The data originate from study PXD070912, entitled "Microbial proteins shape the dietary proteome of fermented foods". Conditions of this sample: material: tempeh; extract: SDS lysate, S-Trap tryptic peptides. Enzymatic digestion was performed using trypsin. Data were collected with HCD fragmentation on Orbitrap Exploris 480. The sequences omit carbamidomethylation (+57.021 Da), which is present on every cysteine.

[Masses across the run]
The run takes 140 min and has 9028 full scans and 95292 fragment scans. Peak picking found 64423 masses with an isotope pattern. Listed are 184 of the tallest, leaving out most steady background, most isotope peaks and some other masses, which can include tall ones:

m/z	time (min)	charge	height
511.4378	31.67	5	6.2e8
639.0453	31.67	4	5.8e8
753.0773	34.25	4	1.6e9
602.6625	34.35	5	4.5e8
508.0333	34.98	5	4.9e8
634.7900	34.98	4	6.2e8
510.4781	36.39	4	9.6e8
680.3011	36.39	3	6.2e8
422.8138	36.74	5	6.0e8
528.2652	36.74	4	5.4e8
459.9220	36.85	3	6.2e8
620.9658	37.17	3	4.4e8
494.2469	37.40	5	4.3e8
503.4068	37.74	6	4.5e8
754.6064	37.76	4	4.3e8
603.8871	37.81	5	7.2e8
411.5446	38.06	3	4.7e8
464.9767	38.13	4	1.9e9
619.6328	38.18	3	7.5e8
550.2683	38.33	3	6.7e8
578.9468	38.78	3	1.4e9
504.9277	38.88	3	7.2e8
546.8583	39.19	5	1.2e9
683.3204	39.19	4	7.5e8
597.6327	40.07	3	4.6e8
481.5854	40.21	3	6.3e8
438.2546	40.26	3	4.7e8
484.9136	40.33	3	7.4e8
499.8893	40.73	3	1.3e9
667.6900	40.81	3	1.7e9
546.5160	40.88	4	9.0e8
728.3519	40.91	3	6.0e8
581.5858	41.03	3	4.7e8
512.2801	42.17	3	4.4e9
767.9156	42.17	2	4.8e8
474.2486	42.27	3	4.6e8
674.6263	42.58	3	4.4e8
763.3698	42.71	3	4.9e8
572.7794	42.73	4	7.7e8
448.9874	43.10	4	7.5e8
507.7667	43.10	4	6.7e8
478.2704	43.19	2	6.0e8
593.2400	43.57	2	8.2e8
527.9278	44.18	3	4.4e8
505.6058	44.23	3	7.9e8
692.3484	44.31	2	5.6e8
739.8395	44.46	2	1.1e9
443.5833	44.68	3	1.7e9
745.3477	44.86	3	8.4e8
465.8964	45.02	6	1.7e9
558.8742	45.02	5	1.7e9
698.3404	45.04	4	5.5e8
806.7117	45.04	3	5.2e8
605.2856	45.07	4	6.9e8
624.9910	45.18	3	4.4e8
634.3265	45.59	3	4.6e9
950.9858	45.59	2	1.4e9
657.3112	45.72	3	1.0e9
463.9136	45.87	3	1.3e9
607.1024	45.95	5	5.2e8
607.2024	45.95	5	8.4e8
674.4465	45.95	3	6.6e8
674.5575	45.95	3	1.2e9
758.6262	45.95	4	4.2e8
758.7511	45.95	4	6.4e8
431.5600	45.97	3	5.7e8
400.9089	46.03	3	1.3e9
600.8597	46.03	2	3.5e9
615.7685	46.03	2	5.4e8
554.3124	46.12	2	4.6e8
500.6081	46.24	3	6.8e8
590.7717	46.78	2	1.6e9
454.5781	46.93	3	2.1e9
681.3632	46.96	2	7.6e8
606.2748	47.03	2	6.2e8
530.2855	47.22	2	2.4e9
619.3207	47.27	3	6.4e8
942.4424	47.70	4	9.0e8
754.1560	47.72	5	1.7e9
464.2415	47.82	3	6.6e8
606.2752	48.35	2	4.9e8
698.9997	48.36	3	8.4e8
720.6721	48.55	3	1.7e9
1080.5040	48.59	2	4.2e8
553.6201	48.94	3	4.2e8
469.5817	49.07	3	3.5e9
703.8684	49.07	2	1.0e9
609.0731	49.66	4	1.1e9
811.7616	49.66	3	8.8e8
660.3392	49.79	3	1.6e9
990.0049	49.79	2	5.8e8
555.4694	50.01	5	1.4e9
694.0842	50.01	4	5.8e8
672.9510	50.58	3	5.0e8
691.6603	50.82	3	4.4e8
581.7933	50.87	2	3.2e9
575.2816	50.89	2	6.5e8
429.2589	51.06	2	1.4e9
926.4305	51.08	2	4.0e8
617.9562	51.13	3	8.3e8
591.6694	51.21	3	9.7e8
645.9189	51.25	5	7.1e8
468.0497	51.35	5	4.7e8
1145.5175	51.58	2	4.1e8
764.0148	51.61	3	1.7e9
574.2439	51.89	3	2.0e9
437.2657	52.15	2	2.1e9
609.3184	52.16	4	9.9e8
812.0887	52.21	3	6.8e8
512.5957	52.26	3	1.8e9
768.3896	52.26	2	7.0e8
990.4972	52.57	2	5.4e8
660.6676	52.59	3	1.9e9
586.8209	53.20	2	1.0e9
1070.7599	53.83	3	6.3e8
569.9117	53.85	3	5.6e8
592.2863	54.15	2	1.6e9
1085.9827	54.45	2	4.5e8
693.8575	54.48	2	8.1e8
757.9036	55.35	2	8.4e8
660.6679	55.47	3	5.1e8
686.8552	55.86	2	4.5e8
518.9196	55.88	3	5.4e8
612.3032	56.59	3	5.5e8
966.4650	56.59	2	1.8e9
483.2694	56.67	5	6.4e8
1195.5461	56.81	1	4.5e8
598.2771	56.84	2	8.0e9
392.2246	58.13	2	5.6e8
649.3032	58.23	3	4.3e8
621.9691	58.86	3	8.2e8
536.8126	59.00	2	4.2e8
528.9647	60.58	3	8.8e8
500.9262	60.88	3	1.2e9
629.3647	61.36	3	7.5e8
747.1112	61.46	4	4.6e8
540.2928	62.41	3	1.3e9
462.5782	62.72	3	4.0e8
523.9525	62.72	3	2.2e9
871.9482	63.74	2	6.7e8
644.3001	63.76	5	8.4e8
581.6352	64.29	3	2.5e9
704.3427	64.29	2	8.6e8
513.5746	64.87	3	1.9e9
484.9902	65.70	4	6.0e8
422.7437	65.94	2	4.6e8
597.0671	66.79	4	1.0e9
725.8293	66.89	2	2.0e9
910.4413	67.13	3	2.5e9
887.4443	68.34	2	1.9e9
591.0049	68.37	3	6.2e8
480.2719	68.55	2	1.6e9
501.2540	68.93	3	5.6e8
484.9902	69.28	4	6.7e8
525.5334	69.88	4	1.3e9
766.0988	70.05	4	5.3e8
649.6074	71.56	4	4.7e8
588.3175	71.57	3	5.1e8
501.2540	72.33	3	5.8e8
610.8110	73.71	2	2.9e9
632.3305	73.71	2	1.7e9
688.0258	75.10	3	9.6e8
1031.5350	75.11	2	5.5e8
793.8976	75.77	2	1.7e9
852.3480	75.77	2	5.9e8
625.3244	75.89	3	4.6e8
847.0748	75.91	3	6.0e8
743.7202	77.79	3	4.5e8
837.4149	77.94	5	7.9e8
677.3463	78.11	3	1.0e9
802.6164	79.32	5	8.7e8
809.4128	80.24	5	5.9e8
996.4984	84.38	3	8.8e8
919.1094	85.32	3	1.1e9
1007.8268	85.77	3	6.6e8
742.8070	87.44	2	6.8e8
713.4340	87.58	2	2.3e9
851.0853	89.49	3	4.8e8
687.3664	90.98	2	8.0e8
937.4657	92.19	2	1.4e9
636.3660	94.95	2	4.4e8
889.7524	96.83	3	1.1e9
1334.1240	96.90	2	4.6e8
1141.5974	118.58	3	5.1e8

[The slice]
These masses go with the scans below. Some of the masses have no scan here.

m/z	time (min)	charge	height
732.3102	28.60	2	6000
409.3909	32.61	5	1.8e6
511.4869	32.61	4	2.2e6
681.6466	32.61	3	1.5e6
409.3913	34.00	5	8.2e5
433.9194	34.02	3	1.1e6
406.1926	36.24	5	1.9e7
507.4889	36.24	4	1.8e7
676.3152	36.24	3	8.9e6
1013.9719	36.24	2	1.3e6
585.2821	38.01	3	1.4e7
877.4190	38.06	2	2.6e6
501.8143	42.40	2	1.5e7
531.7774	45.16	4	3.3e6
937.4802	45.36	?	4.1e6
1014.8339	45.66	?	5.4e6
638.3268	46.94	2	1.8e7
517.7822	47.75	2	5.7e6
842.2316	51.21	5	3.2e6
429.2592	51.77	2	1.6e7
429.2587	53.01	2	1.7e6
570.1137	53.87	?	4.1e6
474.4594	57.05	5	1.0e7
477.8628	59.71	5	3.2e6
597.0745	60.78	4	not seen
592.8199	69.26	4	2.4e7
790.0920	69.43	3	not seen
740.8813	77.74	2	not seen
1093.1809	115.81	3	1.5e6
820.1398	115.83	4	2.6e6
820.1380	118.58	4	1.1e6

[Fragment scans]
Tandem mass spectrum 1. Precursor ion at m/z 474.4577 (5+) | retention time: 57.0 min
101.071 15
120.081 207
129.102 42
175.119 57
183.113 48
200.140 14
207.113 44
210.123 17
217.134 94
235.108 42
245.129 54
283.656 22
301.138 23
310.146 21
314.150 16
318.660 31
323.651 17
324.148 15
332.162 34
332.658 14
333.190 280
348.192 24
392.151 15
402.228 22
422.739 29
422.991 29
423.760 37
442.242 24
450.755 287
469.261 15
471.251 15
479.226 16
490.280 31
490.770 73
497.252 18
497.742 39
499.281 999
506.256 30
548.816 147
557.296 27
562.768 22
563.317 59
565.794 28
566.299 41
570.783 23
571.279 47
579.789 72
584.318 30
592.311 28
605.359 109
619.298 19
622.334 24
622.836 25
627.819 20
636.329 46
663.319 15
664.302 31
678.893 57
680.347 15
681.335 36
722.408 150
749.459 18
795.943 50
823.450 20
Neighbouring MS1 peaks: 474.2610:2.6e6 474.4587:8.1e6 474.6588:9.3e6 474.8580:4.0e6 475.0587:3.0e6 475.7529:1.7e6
Matched peaks:
175.119,y(1)
402.228,y(6)++
450.755,y(7)++
499.281,y(8)++
333.190,y(8)+++
548.816,y(9)++
605.359,y(10)++
678.893,y(11)++
722.408,y(12)++
795.943,y(13)++
563.317,y(14)+++
681.335,b(6)
442.242,y(7)-NH3++
490.280,y(8)-H2O++
490.770,y(8)-NH3++
663.319,b(6)-H2O
664.302,b(6)-NH3
332.162,b(6)-H2O++
332.658,b(6)-NH3++
497.742,b(9)-H2O++
571.279,b(10)-H2O++
627.819,b(11)-H2O++
183.113,a(2)
207.113,int(FS-CO)
217.134,int(PF-CO)
235.108,int(FS)
245.129,int(PF)
348.192,int(SFL)
479.226,int(PFSF)
592.311,int(PFSFL)
101.071,Q immonium
120.081,F immonium
Peptide: (-17.03)-QVKNNNPFSFLVPPKESQRR - confident

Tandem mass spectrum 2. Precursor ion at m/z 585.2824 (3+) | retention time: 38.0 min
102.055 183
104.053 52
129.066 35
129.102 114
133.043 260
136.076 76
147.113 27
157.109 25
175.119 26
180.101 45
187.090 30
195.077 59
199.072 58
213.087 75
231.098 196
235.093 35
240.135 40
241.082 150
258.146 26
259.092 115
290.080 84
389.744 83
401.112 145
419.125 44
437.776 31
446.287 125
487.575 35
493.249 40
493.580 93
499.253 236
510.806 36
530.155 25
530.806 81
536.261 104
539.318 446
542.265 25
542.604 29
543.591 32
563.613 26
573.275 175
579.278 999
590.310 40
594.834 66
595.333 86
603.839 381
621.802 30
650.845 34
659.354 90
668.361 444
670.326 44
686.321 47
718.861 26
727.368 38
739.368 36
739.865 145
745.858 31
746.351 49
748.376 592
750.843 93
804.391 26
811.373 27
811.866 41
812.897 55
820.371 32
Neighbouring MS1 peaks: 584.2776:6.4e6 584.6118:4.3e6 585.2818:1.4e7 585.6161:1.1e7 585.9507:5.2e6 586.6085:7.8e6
Matched peaks:
175.119,y(1)
389.744,y(6)++
446.287,y(7)++
510.806,y(8)++
539.318,y(9)++
603.839,y(10)++
668.361,y(11)++
748.376,y(12)++
499.253,y(12)+++
812.897,y(13)++
542.265,y(13)+++
259.092,b(2)
419.125,b(3)
157.109,y(1)-H2O
437.776,y(7)-NH3++
530.806,y(9)-NH3++
594.834,y(10)-H2O++
659.354,y(11)-H2O++
739.368,y(12)-H2O++
739.865,y(12)-NH3++
804.391,y(13)-NH3++
241.082,b(2)-H2O
401.112,b(3)-H2O
530.155,b(4)-H2O
102.055,a(1)
231.098,a(2)
579.278,parent-H2O+++
290.080,int(EC)
133.043,C(cam) immonium
595.333,y(10)-H2O++ isotope
Peptide: EECEEGEIPRPRPR - confident

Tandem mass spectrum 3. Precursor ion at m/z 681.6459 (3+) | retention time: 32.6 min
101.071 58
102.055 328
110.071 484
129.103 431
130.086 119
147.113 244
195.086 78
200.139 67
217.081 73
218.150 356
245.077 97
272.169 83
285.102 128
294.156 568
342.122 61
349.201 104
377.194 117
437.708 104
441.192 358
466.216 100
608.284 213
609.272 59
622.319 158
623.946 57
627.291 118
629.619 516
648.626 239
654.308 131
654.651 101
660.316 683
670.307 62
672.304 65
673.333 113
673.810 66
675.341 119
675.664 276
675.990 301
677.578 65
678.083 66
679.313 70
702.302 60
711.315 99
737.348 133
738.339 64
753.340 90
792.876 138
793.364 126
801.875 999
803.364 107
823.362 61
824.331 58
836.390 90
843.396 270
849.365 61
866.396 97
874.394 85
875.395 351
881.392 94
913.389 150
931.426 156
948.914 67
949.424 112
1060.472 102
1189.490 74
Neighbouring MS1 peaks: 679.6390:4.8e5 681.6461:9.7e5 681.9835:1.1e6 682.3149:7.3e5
Matched peaks:
147.113,y(1)
218.150,y(2)
622.319,y(5)
737.348,y(6)
874.394,y(7)
437.708,y(7)++
931.426,y(8)
466.216,y(8)++
1060.472,y(9)
753.340,y(13)++
801.875,y(14)++
875.395,y(15)++
629.619,y(16)+++
648.626,y(17)+++
294.156,b(3)
441.192,b(4)
711.315,b(13)++
913.389,b(16)++
948.914,b(17)++
130.086,y(1)-NH3
200.139,y(2)-H2O
792.876,y(14)-H2O++
793.364,y(14)-NH3++
843.396,y(15)-CH4SO++
866.396,y(15)-H2O++
377.194,b(4)-CH4SO
702.302,b(13)-H2O++
129.103,a(2)
660.316,parent-CH4SO+++
195.086,int(GH)
285.102,int(HM(+15.99))
342.122,int(GHM(+15.99))
101.071,Q immonium
102.055,E immonium
110.071,H immonium
Peptide: VGHM(+15.99)PSTKEEGHDFQEAK - confident

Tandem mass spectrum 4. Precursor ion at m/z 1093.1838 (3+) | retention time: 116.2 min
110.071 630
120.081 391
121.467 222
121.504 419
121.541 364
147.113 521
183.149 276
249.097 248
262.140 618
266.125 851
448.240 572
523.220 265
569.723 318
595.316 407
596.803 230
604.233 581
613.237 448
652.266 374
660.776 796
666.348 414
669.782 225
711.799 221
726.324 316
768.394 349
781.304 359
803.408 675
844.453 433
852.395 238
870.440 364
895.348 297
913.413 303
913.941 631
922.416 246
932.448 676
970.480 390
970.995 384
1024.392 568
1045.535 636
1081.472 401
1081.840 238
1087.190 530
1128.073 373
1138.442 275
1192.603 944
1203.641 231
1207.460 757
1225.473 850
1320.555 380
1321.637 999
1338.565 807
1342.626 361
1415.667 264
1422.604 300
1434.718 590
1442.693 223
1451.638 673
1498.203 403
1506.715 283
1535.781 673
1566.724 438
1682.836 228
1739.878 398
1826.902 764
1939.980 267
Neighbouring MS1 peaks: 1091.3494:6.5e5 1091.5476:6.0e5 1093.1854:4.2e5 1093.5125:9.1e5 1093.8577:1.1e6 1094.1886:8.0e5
Matched peaks:
147.113,y(1)
262.140,y(2)
448.240,y(4)
595.316,y(5)
666.348,y(6)
803.408,y(7)
932.448,y(8)
1045.535,y(9)
1192.603,y(10)
596.803,y(10)++
1321.637,y(11)
1434.718,y(12)
1535.781,y(13)
768.394,y(13)++
1682.836,y(14)
1739.878,y(15)
870.440,y(15)++
1826.902,y(16)
913.941,y(16)++
1939.980,y(17)
970.480,y(17)++
1442.693,y(26)++
1506.715,y(27)++
266.125,b(2)
523.220,b(4)
652.266,b(5)
781.304,b(6)
895.348,b(7)
1024.392,b(8)
1138.442,b(10)
569.723,b(10)++
1225.473,b(11)
613.237,b(11)++
1338.565,b(12)
669.782,b(12)++
1451.638,b(13)
726.324,b(13)++
922.416,b(17)++
1415.667,b(25)++
1498.203,y(27)-NH3++
249.097,b(2)-NH3
1207.460,b(11)-H2O
604.233,b(11)-H2O++
1320.555,b(12)-H2O
660.776,b(12)-H2O++
913.413,b(17)-H2O++
1087.190,parent-H2O+++
110.071,H immonium
120.081,F immonium
Peptide: HQQEEENEGGSILSGFTLEFLEHAFSVDK - confident

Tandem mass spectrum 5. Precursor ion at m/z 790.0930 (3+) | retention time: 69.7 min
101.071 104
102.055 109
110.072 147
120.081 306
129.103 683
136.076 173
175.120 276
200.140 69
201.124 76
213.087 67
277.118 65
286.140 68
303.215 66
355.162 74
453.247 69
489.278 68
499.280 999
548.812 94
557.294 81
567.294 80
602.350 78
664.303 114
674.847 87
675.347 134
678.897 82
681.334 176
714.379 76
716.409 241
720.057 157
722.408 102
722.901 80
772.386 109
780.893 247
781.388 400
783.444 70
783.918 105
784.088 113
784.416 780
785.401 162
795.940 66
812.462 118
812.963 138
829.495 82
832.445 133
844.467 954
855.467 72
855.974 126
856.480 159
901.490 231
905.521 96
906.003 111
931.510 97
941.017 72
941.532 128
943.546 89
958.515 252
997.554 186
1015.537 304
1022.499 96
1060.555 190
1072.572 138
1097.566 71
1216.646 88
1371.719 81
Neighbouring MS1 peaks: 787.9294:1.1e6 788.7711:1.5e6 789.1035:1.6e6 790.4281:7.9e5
The same neutral mass as scan 1, at another charge, but 13 min later. The peaks in common include scan 1's b(6), y(1), y(8)++, y(9)++, y(11)++, y(12)++ and y(13)++.
Matched peaks:
175.120,y(1)
675.347,y(5)
997.554,y(8)
499.280,y(8)++
548.812,y(9)++
678.897,y(11)++
722.408,y(12)++
795.940,y(13)++
844.467,y(14)++
901.490,y(15)++
958.515,y(16)++
1015.537,y(17)++
720.057,y(18)+++
453.247,b(4)
567.294,b(5)
681.334,b(6)
1371.719,b(12)
1097.566,b(19)++
664.303,b(6)-NH3
784.088,parent-H2O+++
784.416,parent-NH3+++
101.071,Q immonium
102.055,E immonium
120.081,F immonium
Peptide: (-17.03)-QVKNNNPFSFLVPPKESQRR - confident

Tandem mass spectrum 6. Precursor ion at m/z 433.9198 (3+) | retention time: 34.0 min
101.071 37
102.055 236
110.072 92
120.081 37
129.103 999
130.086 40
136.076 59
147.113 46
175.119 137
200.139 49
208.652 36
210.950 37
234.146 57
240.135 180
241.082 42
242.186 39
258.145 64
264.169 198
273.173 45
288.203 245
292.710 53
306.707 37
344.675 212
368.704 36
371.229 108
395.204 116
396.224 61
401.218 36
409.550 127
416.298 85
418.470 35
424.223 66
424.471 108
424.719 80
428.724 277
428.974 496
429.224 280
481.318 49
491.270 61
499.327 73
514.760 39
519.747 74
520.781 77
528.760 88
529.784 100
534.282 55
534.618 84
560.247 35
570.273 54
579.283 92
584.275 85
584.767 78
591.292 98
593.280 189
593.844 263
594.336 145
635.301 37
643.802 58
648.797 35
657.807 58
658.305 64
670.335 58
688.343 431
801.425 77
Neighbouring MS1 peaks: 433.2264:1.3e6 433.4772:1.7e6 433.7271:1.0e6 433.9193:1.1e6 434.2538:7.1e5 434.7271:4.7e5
Matched peaks:
147.113,y(1)
234.146,y(2)
591.292,y(5)
688.343,y(6)
344.675,y(6)++
801.425,y(7)
401.218,y(7)++
529.784,y(9)++
593.844,y(10)++
396.224,y(10)+++
242.186,b(2)
371.229,b(3)
499.327,b(4)
306.707,b(5)++
129.103,y(1)-H2O
130.086,y(1)-NH3
670.335,y(6)-H2O
520.781,y(9)-H2O++
481.318,b(4)-H2O
102.055,E immonium
110.072,H immonium
136.076,Y immonium
Peptide: IKEKLPGYHSK - confident

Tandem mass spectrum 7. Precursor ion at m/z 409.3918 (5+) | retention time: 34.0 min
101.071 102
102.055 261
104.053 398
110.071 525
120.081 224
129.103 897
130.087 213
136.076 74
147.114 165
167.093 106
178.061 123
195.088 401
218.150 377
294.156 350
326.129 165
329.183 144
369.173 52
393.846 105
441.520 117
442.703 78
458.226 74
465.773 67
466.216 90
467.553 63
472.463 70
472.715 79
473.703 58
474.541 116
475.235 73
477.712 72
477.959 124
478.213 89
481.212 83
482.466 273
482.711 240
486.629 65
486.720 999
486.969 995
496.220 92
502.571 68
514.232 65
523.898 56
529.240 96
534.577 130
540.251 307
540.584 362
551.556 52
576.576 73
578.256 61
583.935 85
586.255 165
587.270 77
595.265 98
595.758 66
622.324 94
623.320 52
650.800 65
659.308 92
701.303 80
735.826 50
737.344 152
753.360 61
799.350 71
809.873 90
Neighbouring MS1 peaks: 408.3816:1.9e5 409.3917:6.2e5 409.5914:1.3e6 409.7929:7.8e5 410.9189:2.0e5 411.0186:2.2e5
Same neutral mass as scan 3, at another charge. The peaks in common include scan 3's b(3), y(1), y(2), y(5), y(6) and y(8)++.
Matched peaks:
147.114,y(1)
218.150,y(2)
622.324,y(5)
737.344,y(6)
369.173,y(6)++
466.216,y(8)++
595.265,y(10)++
659.308,y(11)++
753.360,y(13)++
502.571,y(13)+++
583.935,y(15)+++
294.156,b(3)
474.541,b(13)+++
130.087,y(1)-NH3
329.183,y(3)-H2O
458.226,y(4)-NH3
586.255,y(10)-H2O++
650.800,y(11)-NH3++
129.103,a(2)
167.093,int(GH-CO)
195.088,int(GH)
101.071,Q immonium
102.055,E immonium
104.053,M immonium
110.071,H immonium
120.081,F immonium
Peptide: VGHM(+15.99)PSTKEEGHDFQEAK - possible or VGHMP(+15.99)STKEEGHDFQEAK - possible
These differ only in where the modification sits.

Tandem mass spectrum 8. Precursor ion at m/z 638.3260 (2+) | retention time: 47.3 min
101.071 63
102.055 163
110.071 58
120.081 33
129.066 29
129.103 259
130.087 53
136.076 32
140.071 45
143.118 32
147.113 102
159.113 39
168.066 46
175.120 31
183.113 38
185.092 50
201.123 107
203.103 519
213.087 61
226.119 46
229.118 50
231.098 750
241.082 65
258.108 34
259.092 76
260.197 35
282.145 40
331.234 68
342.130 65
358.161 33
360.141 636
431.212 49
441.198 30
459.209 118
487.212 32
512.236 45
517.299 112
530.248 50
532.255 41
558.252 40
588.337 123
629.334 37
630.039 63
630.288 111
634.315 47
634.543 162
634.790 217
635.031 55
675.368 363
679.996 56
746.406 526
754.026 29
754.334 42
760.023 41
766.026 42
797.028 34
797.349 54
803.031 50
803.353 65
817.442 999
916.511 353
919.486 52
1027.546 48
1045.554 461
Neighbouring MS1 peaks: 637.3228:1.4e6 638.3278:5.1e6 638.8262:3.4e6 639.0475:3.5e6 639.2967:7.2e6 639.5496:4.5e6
Matched peaks:
147.113,y(1)
260.197,y(2)
331.234,y(3)
517.299,y(5)
588.337,y(6)
675.368,y(7)
746.406,y(8)
817.442,y(9)
916.511,y(10)
1045.554,y(11)
231.098,b(2)
360.141,b(3)
459.209,b(4)
530.248,b(5)
129.103,y(1)-H2O
130.087,y(1)-NH3
1027.546,y(11)-H2O
213.087,b(2)-H2O
342.130,b(3)-H2O
441.198,b(4)-H2O
512.236,b(5)-H2O
203.103,a(2)
431.212,a(4)
101.071,int(AG-CO)
129.066,int(AG)
201.123,int(EV-CO)
229.118,int(EV)
241.082,int(EE-H2O)
258.108,int(AGE)
259.092,int(EE)
358.161,int(EEV)
102.055,E immonium
Peptide: TEEVAASAGEALK - confident

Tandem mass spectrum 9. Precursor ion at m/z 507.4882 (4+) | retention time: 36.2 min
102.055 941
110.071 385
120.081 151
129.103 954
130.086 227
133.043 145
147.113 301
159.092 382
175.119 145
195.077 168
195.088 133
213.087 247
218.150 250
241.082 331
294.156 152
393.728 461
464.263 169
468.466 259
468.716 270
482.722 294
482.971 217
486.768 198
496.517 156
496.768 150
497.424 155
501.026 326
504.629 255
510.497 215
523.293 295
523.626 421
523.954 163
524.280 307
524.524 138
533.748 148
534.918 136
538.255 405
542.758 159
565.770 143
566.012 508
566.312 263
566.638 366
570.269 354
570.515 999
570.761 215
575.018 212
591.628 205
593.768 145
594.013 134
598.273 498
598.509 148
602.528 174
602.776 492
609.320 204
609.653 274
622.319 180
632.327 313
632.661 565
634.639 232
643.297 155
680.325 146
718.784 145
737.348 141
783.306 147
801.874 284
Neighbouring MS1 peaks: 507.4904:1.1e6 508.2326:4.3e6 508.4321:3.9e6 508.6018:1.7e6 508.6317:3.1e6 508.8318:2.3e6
Against scan 3, this peptide measures about 15.99 Da lighter. Recurring here: that scan's b(3), y(1), y(2), y(5), y(6) and y(14)++. Shifted by that mass, divided by the ion's charge: scan 3's y(17)+++ to 643.297.
Matched peaks:
147.113,y(1)
218.150,y(2)
622.319,y(5)
737.348,y(6)
801.874,y(14)++
534.918,y(14)+++
468.466,y(16)++++
643.297,y(17)+++
482.722,y(17)++++
294.156,b(3)
130.086,y(1)-NH3
129.103,a(2)
102.055,E immonium
110.071,H immonium
120.081,F immonium
468.716,y(16)++++ isotope
482.971,y(17)++++ isotope
Peptide: VGHMPSTKEEGHDFQEAK - probable

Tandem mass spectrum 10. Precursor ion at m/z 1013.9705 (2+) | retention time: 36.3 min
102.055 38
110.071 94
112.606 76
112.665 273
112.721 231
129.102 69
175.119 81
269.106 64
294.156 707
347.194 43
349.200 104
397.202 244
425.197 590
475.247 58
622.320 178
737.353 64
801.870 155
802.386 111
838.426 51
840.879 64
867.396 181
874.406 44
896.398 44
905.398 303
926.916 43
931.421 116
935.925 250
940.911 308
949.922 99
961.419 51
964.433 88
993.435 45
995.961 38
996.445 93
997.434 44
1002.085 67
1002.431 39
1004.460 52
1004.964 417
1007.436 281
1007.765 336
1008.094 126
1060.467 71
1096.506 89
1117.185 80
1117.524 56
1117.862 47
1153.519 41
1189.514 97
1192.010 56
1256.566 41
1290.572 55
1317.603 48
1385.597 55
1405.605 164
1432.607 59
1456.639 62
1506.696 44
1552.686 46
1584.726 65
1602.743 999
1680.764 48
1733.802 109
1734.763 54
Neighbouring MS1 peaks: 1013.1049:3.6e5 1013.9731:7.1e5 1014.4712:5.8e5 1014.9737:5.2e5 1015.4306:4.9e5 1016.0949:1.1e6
The same neutral mass as scan 9, in a different charge state and at about the same time. The peaks in common include that scan's b(3), y(5), y(6) and y(14)++.
Matched peaks:
347.194,y(3)
475.247,y(4)
622.320,y(5)
737.353,y(6)
874.406,y(7)
931.421,y(8)
1060.467,y(9)
1189.514,y(10)
1317.603,y(11)
1602.743,y(14)
801.870,y(14)++
1733.802,y(15)
867.396,y(15)++
935.925,y(16)++
964.433,y(17)++
294.156,b(3)
425.197,b(4)
838.426,b(8)
1096.506,b(10)
1153.519,b(11)
1290.572,b(12)
1405.605,b(13)
1552.686,b(14)
1680.764,b(15)
840.879,b(15)++
905.398,b(16)++
940.911,b(17)++
1584.726,y(14)-H2O
926.916,y(16)-H2O++
896.398,b(16)-H2O++
129.102,a(2)
397.202,a(4)
1004.964,parent-H2O++
269.106,int(HM)
102.055,E immonium
110.071,H immonium
Peptide: VGHMPSTKEEGHDFQEAK - confident

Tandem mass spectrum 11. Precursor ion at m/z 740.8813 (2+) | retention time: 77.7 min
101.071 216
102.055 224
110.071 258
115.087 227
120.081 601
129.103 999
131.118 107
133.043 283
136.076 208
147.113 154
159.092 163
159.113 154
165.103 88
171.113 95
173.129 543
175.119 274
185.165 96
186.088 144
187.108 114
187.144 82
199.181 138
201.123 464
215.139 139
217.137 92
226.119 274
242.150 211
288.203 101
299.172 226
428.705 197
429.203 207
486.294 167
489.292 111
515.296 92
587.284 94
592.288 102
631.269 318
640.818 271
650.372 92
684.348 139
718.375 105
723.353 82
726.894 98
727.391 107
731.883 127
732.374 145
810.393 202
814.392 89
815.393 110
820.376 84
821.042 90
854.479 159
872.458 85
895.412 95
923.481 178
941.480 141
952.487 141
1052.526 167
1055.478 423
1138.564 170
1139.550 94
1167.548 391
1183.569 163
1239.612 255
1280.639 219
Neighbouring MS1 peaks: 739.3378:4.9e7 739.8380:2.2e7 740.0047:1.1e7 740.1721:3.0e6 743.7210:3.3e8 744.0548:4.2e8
Matched peaks:
147.113,y(1)
650.372,y(5)
810.393,y(6)
923.481,y(7)
1052.526,y(8)
1167.548,y(9)
1280.639,y(10)
640.818,y(10)++
201.123,b(2)
129.103,y(1)-H2O
173.129,a(2)
731.883,parent-H2O++
732.374,parent-NH3++
102.055,E immonium
120.081,F immonium
133.043,C(cam) immonium
Peptide: SLLDELCNFNKK - probable

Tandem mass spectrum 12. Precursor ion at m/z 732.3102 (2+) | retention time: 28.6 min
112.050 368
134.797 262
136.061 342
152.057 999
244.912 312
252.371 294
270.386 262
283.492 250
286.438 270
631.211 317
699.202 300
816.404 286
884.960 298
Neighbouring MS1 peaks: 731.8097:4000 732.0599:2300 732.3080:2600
Matched peaks:
816.404,y(6)
Peptide: (+42.01)-M(+15.99)VDEDHLEDFR - possible

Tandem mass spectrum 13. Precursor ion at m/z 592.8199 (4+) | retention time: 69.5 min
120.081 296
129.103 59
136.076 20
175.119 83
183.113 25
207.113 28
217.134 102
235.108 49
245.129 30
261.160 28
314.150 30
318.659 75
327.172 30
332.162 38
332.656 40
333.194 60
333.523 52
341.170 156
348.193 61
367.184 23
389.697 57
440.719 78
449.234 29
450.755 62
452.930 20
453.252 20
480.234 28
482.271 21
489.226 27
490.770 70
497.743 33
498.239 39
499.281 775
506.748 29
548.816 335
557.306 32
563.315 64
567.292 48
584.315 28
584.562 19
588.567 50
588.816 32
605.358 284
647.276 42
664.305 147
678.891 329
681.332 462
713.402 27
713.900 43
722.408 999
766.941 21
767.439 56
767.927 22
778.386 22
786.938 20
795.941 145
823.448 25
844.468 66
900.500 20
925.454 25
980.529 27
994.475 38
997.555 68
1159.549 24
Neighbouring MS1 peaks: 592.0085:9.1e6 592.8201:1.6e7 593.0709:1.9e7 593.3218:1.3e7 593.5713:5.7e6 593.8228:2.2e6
The same neutral mass as scan 1, in a different charge state, but 12 min later. Shared peaks include that scan's y(8)++, y(8)+++, y(9)++, y(10)++, y(11)++, y(12)++, y(13)++ and y(14)+++.
Matched peaks:
175.119,y(1)
900.500,y(7)
450.755,y(7)++
997.555,y(8)
499.281,y(8)++
333.194,y(8)+++
548.816,y(9)++
605.358,y(10)++
678.891,y(11)++
452.930,y(11)+++
722.408,y(12)++
795.941,y(13)++
844.468,y(14)++
563.315,y(14)+++
567.292,b(5)
681.332,b(6)
341.170,b(6)++
778.386,b(7)
389.697,b(7)++
925.454,b(8)
506.748,b(9)++
1159.549,b(10)
980.529,y(8)-NH3
490.770,y(8)-NH3++
713.402,y(12)-H2O++
713.900,y(12)-NH3++
786.938,y(13)-H2O++
664.305,b(6)-NH3
332.162,b(6)-H2O++
332.656,b(6)-NH3++
994.475,b(9)-H2O
497.743,b(9)-H2O++
183.113,a(2)
588.567,parent-NH3++++
207.113,int(FS-CO)
217.134,int(PF-CO)
235.108,int(FS)
245.129,int(PF)
261.160,int(FL)
348.193,int(SFL)
120.081,F immonium
588.816,parent-NH3++++ isotope
Peptide: (-17.03)-QVKNNNPFSFLVPPKESQRR - confident

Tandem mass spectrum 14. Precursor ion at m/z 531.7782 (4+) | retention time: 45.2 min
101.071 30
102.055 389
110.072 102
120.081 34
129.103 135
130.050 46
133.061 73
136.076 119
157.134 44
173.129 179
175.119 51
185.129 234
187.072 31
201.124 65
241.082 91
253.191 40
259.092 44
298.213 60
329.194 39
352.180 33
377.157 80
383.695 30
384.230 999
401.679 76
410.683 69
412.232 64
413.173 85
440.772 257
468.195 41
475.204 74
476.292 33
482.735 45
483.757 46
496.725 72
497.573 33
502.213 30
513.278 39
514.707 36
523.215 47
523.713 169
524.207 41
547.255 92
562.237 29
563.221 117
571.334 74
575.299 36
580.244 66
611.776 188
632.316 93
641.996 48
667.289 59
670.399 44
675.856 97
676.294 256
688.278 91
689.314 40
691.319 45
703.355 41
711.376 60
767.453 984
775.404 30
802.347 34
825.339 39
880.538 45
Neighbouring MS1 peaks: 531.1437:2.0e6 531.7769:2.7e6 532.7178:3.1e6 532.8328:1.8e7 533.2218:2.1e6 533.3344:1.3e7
Matched peaks:
412.232,y(4)
575.299,y(5)
632.316,y(6)
703.355,y(7)
352.180,y(7)++
641.996,y(20)+++
201.124,b(2)
483.757,b(10)++
675.856,b(14)++
711.376,b(15)++
775.404,b(17)++
129.103,y(1)-H2O
173.129,a(2)
102.055,E immonium
110.072,H immonium
136.076,Y immonium
Peptide: TVEGTKAAAHVVEGAAGYAGHK - probable

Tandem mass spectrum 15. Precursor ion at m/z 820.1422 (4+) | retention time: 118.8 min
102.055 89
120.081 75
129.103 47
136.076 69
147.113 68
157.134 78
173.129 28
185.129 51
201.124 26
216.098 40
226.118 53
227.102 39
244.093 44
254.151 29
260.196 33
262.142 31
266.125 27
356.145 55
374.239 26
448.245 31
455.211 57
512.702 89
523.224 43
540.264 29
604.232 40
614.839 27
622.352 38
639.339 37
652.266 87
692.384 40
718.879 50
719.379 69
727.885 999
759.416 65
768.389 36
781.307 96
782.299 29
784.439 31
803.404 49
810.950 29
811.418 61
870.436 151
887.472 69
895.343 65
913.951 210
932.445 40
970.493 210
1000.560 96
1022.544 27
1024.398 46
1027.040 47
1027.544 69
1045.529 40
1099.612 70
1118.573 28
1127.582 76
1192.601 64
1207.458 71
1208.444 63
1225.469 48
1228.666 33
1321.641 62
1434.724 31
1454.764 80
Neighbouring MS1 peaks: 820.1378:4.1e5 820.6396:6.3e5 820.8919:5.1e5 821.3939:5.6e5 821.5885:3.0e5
The same neutral mass as scan 4, in a different charge state, but 3 min later. Shared peaks include that scan's y(9), y(10), y(11), y(12), y(13)++, y(15)++, y(16)++ and y(17)++.
Matched peaks:
147.113,y(1)
262.142,y(2)
448.245,y(4)
803.404,y(7)
932.445,y(8)
1045.529,y(9)
1192.601,y(10)
1321.641,y(11)
1434.724,y(12)
768.389,y(13)++
870.436,y(15)++
913.951,y(16)++
970.493,y(17)++
1027.040,y(18)++
1127.582,y(21)++
266.125,b(2)
523.224,b(4)
652.266,b(5)
781.307,b(6)
895.343,b(7)
1024.398,b(8)
512.702,b(8)++
1225.469,b(11)
129.103,y(1)-H2O
1118.573,y(21)-H2O++
1207.458,b(11)-H2O
1208.444,b(11)-NH3
604.232,b(11)-H2O++
173.129,int(SI-CO)
201.124,int(SI)
216.098,int(EN-CO)
244.093,int(EN)
102.055,E immonium
120.081,F immonium
1027.544,y(18)++ isotope
Peptide: HQQEEENEGGSILSGFTLEFLEHAFSVDK - confident

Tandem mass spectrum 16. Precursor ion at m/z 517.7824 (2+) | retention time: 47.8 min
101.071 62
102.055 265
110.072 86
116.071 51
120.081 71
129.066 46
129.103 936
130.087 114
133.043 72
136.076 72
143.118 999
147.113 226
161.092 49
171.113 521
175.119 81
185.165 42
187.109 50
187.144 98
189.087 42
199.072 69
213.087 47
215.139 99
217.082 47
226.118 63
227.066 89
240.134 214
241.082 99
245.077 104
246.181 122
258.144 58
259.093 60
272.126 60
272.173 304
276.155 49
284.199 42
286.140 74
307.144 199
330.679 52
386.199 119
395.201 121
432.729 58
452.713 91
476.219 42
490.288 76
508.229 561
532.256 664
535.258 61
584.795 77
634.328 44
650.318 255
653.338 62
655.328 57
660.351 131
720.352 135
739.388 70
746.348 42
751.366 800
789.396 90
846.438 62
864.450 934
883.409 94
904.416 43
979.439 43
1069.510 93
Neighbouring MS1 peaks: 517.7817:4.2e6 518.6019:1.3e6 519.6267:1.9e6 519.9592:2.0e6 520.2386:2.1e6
Matched peaks:
147.113,y(1)
276.155,y(2)
490.288,y(4)
650.318,y(5)
751.366,y(6)
864.450,y(7)
432.729,y(7)++
171.113,b(2)
284.199,b(3)
129.103,y(1)-H2O
130.087,y(1)-NH3
258.144,y(2)-H2O
846.438,y(7)-H2O
143.118,a(2)
476.219,int(ITCT)
102.055,E immonium
133.043,C(cam) immonium
Peptide: AVITCTLEK - confident

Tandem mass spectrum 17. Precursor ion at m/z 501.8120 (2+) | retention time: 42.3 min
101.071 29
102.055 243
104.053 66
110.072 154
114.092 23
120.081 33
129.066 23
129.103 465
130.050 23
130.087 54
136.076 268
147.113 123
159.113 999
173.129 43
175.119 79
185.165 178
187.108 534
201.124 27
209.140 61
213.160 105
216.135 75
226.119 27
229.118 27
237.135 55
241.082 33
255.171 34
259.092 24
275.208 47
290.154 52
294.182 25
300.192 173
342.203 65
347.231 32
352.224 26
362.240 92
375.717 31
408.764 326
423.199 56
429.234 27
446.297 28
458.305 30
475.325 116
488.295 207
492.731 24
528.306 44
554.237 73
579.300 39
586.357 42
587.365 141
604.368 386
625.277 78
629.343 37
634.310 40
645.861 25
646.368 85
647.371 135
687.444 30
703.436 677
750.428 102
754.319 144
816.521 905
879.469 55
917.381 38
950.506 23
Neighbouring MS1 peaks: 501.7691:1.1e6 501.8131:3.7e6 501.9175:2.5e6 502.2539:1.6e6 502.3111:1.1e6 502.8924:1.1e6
Matched peaks:
147.113,y(1)
275.208,y(2)
362.240,y(3)
475.325,y(4)
604.368,y(5)
703.436,y(6)
352.224,y(6)++
816.521,y(7)
408.764,y(7)++
187.108,b(2)
300.192,b(3)
528.306,b(5)
129.103,y(1)-H2O
130.087,y(1)-NH3
586.357,y(5)-H2O
159.113,a(2)
173.129,int(IS-CO)
185.165,int(VI-CO)
201.124,int(IS)
213.160,int(VI)
216.135,int(SK)
229.118,int(VE)
342.203,int(IVE)
429.234,int(VEIS)
102.055,E immonium
Peptide: SVIVEISKK - confident

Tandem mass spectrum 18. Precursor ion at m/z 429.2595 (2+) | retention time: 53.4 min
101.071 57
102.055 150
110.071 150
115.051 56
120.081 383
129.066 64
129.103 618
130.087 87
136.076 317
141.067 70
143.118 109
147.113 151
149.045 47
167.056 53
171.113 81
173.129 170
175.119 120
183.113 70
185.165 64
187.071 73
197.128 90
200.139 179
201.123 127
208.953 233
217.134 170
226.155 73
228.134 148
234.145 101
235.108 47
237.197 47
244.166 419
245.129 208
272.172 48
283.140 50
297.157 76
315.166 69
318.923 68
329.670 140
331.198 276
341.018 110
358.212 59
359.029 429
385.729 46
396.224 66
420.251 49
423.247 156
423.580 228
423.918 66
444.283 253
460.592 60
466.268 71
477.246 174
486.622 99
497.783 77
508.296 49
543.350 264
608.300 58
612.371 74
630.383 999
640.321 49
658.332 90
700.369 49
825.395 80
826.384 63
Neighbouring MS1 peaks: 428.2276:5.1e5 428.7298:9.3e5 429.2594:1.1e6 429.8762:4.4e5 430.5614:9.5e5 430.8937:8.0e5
Matched peaks:
147.113,y(1)
244.166,y(2)
331.198,y(3)
444.283,y(4)
543.350,y(5)
630.383,y(6)
115.051,b(2)
228.134,b(3)
315.166,b(4)
129.103,y(1)-H2O
130.087,y(1)-NH3
226.155,y(2)-H2O
612.371,y(6)-H2O
297.157,b(4)-H2O
396.224,b(5)-H2O
200.139,a(3)
420.251,parent-H2O++
Peptide: GGLSVISPK - confident

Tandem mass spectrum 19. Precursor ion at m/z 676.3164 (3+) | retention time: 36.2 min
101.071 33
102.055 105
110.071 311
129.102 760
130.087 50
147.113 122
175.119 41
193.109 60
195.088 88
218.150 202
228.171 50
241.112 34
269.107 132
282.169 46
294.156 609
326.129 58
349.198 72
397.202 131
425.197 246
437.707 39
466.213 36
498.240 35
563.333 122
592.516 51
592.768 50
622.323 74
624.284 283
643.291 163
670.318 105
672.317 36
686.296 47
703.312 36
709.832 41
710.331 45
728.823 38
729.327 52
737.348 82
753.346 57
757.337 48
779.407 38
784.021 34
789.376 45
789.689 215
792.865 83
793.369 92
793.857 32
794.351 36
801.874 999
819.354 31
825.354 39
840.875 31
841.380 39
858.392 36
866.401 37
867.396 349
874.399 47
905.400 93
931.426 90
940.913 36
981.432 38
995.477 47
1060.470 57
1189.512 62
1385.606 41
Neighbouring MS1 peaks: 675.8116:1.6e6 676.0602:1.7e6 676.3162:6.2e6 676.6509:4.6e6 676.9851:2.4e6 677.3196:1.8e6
The same neutral mass as scan 10, at another charge and at about the same time. Recurring here: that scan's y(5), y(6), y(7), y(8), y(9), y(10), y(14)++ and y(15)++.
Matched peaks:
147.113,y(1)
218.150,y(2)
622.323,y(5)
737.348,y(6)
874.399,y(7)
437.707,y(7)++
931.426,y(8)
466.213,y(8)++
1060.470,y(9)
1189.512,y(10)
709.832,y(12)++
753.346,y(13)++
801.874,y(14)++
867.396,y(15)++
624.284,y(16)+++
643.291,y(17)+++
294.156,b(3)
425.197,b(4)
710.331,b(7)
703.312,b(13)++
840.875,b(15)++
905.400,b(16)++
940.913,b(17)++
130.087,y(1)-NH3
792.865,y(14)-H2O++
858.392,y(15)-H2O++
129.102,a(2)
397.202,a(4)
670.318,parent-H2O+++
195.088,int(GH)
241.112,int(HM-CO)
269.107,int(HM)
326.129,int(GHM)
672.317,int(PSTKEE)
101.071,Q immonium
102.055,E immonium
110.071,H immonium
793.369,y(14)-H2O++ isotope
841.380,b(15)++ isotope
Peptide: VGHMPSTKEEGHDFQEAK - confident

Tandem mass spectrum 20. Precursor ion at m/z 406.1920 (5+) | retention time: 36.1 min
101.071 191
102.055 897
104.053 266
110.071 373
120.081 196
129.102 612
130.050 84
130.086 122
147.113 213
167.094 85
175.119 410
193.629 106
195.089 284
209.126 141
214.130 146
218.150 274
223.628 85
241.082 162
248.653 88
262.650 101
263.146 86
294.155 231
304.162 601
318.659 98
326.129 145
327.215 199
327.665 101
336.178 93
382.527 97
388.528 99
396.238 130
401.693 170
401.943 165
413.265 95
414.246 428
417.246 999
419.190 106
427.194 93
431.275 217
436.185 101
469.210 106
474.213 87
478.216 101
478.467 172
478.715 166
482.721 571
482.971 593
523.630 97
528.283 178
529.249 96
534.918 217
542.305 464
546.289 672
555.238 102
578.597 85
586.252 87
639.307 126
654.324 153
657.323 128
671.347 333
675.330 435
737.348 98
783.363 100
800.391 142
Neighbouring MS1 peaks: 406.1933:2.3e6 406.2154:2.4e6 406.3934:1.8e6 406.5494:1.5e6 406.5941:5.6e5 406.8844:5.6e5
Same neutral mass as scan 9, in a different charge state and at about the same time. The peaks in common include that scan's b(3), y(1), y(2), y(6) and y(14)+++.
Matched peaks:
147.113,y(1)
218.150,y(2)
737.348,y(6)
534.918,y(14)+++
578.597,y(15)+++
294.155,b(3)
469.210,b(13)+++
130.086,y(1)-NH3
586.252,y(10)-H2O++
129.102,a(2)
326.129,int(GHM)
101.071,Q immonium
102.055,E immonium
104.053,M immonium
110.071,H immonium
120.081,F immonium
Peptide: VGHMPSTKEEGHDFQEAK - likely

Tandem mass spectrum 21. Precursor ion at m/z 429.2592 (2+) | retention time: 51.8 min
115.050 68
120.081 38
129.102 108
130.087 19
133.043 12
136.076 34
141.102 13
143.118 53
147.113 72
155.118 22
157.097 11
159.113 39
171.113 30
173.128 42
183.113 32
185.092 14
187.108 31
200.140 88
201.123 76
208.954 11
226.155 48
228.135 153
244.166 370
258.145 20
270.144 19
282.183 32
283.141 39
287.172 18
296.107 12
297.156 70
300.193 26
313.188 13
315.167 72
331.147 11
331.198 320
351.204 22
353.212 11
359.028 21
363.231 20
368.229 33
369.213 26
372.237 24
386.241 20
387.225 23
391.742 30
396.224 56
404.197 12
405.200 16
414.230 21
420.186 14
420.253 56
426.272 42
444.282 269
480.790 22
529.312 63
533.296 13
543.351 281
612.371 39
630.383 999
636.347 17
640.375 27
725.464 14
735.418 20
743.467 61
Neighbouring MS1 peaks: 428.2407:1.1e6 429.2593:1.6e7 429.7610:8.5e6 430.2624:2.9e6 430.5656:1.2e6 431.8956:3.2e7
The same precursor as scan 18, but 2 min earlier. Shared peaks include that scan's b(3), b(4), y(1), y(2), y(3), y(4), y(5) and y(6).
Matched peaks:
147.113,y(1)
244.166,y(2)
331.198,y(3)
444.282,y(4)
543.351,y(5)
630.383,y(6)
743.467,y(7)
372.237,y(7)++
115.050,b(2)
228.135,b(3)
315.167,b(4)
129.102,y(1)-H2O
130.087,y(1)-NH3
226.155,y(2)-H2O
313.188,y(3)-H2O
426.272,y(4)-H2O
612.371,y(6)-H2O
725.464,y(7)-H2O
363.231,y(7)-H2O++
391.742,y(8)-H2O++
297.156,b(4)-H2O
396.224,b(5)-H2O
200.140,a(3)
287.172,a(4)
420.253,parent-H2O++
143.118,int(GL-CO)
157.097,int(SP-CO)
159.113,int(SV-CO)
171.113,int(GL)
173.128,int(LS-CO)
183.113,int(LS-H2O)
185.092,int(SP)
187.108,int(SV)
201.123,int(LS)
258.145,int(GLS)
282.183,int(LSV-H2O)
300.193,int(LSV)
387.225,int(SVIS)
Peptide: GGLSVISPK - confident

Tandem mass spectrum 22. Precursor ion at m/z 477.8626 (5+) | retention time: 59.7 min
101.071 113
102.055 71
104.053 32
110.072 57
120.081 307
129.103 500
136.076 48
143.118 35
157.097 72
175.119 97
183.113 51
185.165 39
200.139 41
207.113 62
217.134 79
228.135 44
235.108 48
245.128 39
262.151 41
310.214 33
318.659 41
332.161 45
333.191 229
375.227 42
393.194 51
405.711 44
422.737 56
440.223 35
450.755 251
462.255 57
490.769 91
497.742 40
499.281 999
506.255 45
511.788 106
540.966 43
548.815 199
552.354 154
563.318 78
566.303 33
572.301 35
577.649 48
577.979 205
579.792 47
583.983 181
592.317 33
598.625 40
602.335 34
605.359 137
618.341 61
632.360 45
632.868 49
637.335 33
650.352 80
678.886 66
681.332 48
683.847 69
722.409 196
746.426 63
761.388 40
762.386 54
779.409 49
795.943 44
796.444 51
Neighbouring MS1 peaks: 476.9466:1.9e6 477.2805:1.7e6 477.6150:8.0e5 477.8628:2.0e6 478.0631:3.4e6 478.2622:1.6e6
Relative to scan 5, the neutral mass is about 17.02 Da heavier. The peaks in common include that scan's y(1), y(8)++, y(9)++, y(11)++, y(12)++ and y(13)++.
Matched peaks:
175.119,y(1)
450.755,y(7)++
499.281,y(8)++
333.191,y(8)+++
548.815,y(9)++
605.359,y(10)++
678.886,y(11)++
722.409,y(12)++
795.943,y(13)++
563.318,y(14)+++
228.135,b(2)
490.769,y(8)-NH3++
566.303,b(5)-H2O
681.332,b(6)-NH3
506.255,b(9)-H2O++
579.792,b(10)-H2O++
101.071,a(1)
200.139,a(2)
207.113,int(FS-CO)
217.134,int(PF-CO)
235.108,int(FS)
245.128,int(PF)
310.214,int(LVP)
332.161,int(PFS)
592.317,int(PFSFL)
102.055,E immonium
120.081,F immonium
796.444,y(13)++ isotope
Peptide: QVKNNNPFSFLVPPKESQRR - confident

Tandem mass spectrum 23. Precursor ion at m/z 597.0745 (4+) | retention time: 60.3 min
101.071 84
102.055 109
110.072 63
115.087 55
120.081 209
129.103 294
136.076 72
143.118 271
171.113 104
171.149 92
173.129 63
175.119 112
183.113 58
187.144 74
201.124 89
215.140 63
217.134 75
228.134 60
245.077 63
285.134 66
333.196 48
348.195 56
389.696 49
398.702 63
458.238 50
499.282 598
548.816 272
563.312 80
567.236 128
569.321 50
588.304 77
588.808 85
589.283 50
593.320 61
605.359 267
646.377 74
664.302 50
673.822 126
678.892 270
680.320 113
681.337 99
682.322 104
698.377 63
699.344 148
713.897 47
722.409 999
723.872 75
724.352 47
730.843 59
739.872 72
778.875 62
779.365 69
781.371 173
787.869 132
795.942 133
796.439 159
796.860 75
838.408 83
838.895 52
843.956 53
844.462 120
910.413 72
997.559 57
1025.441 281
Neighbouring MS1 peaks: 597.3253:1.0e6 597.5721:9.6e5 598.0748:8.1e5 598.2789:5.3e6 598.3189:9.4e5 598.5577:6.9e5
Same neutral mass as scan 22, in a different charge state. Recurring here: scan 22's y(1), y(8)++, y(9)++, y(10)++, y(11)++, y(12)++, y(13)++ and y(14)+++.
Matched peaks:
175.119,y(1)
997.559,y(8)
499.282,y(8)++
548.816,y(9)++
605.359,y(10)++
678.892,y(11)++
722.409,y(12)++
795.942,y(13)++
844.462,y(14)++
563.312,y(14)+++
228.134,b(2)
713.897,y(12)-NH3++
681.337,b(6)-NH3
389.696,b(7)-NH3++
101.071,a(1)
348.195,int(SFL)
102.055,E immonium
120.081,F immonium
796.439,y(13)++ isotope
Peptide: QVKNNNPFSFLVPPKESQRR - probable

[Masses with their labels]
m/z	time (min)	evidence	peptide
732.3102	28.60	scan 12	(+42.01)-M(+15.99)VDEDHLEDFR (only a guess)
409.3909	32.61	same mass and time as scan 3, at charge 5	VGHM(+15.99)PSTKEEGHDFQEAK
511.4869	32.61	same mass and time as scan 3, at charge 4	VGHM(+15.99)PSTKEEGHDFQEAK
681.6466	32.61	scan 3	VGHM(+15.99)PSTKEEGHDFQEAK
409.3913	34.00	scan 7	VGHM(+15.99)PSTKEEGHDFQEAK (site uncertain)
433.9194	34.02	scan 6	IKEKLPGYHSK
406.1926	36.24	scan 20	VGHMPSTKEEGHDFQEAK (uncertain)
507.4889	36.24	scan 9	VGHMPSTKEEGHDFQEAK
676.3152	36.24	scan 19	VGHMPSTKEEGHDFQEAK
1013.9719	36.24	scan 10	VGHMPSTKEEGHDFQEAK
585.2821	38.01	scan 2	EECEEGEIPRPRPR
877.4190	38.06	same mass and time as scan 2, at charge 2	EECEEGEIPRPRPR
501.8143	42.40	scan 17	SVIVEISKK
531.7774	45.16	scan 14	TVEGTKAAAHVVEGAAGYAGHK
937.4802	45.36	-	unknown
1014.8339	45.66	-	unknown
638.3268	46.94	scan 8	TEEVAASAGEALK
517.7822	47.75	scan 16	AVITCTLEK
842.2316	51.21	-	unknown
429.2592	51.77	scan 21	GGLSVISPK
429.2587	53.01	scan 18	GGLSVISPK
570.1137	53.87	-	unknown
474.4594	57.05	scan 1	(-17.03)-QVKNNNPFSFLVPPKESQRR
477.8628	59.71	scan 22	QVKNNNPFSFLVPPKESQRR
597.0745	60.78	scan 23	QVKNNNPFSFLVPPKESQRR
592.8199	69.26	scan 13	(-17.03)-QVKNNNPFSFLVPPKESQRR
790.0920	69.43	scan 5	(-17.03)-QVKNNNPFSFLVPPKESQRR
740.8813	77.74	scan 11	SLLDELCNFNKK
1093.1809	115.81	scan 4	HQQEEENEGGSILSGFTLEFLEHAFSVDK
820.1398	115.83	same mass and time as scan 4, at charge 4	HQQEEENEGGSILSGFTLEFLEHAFSVDK
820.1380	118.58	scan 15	HQQEEENEGGSILSGFTLEFLEHAFSVDK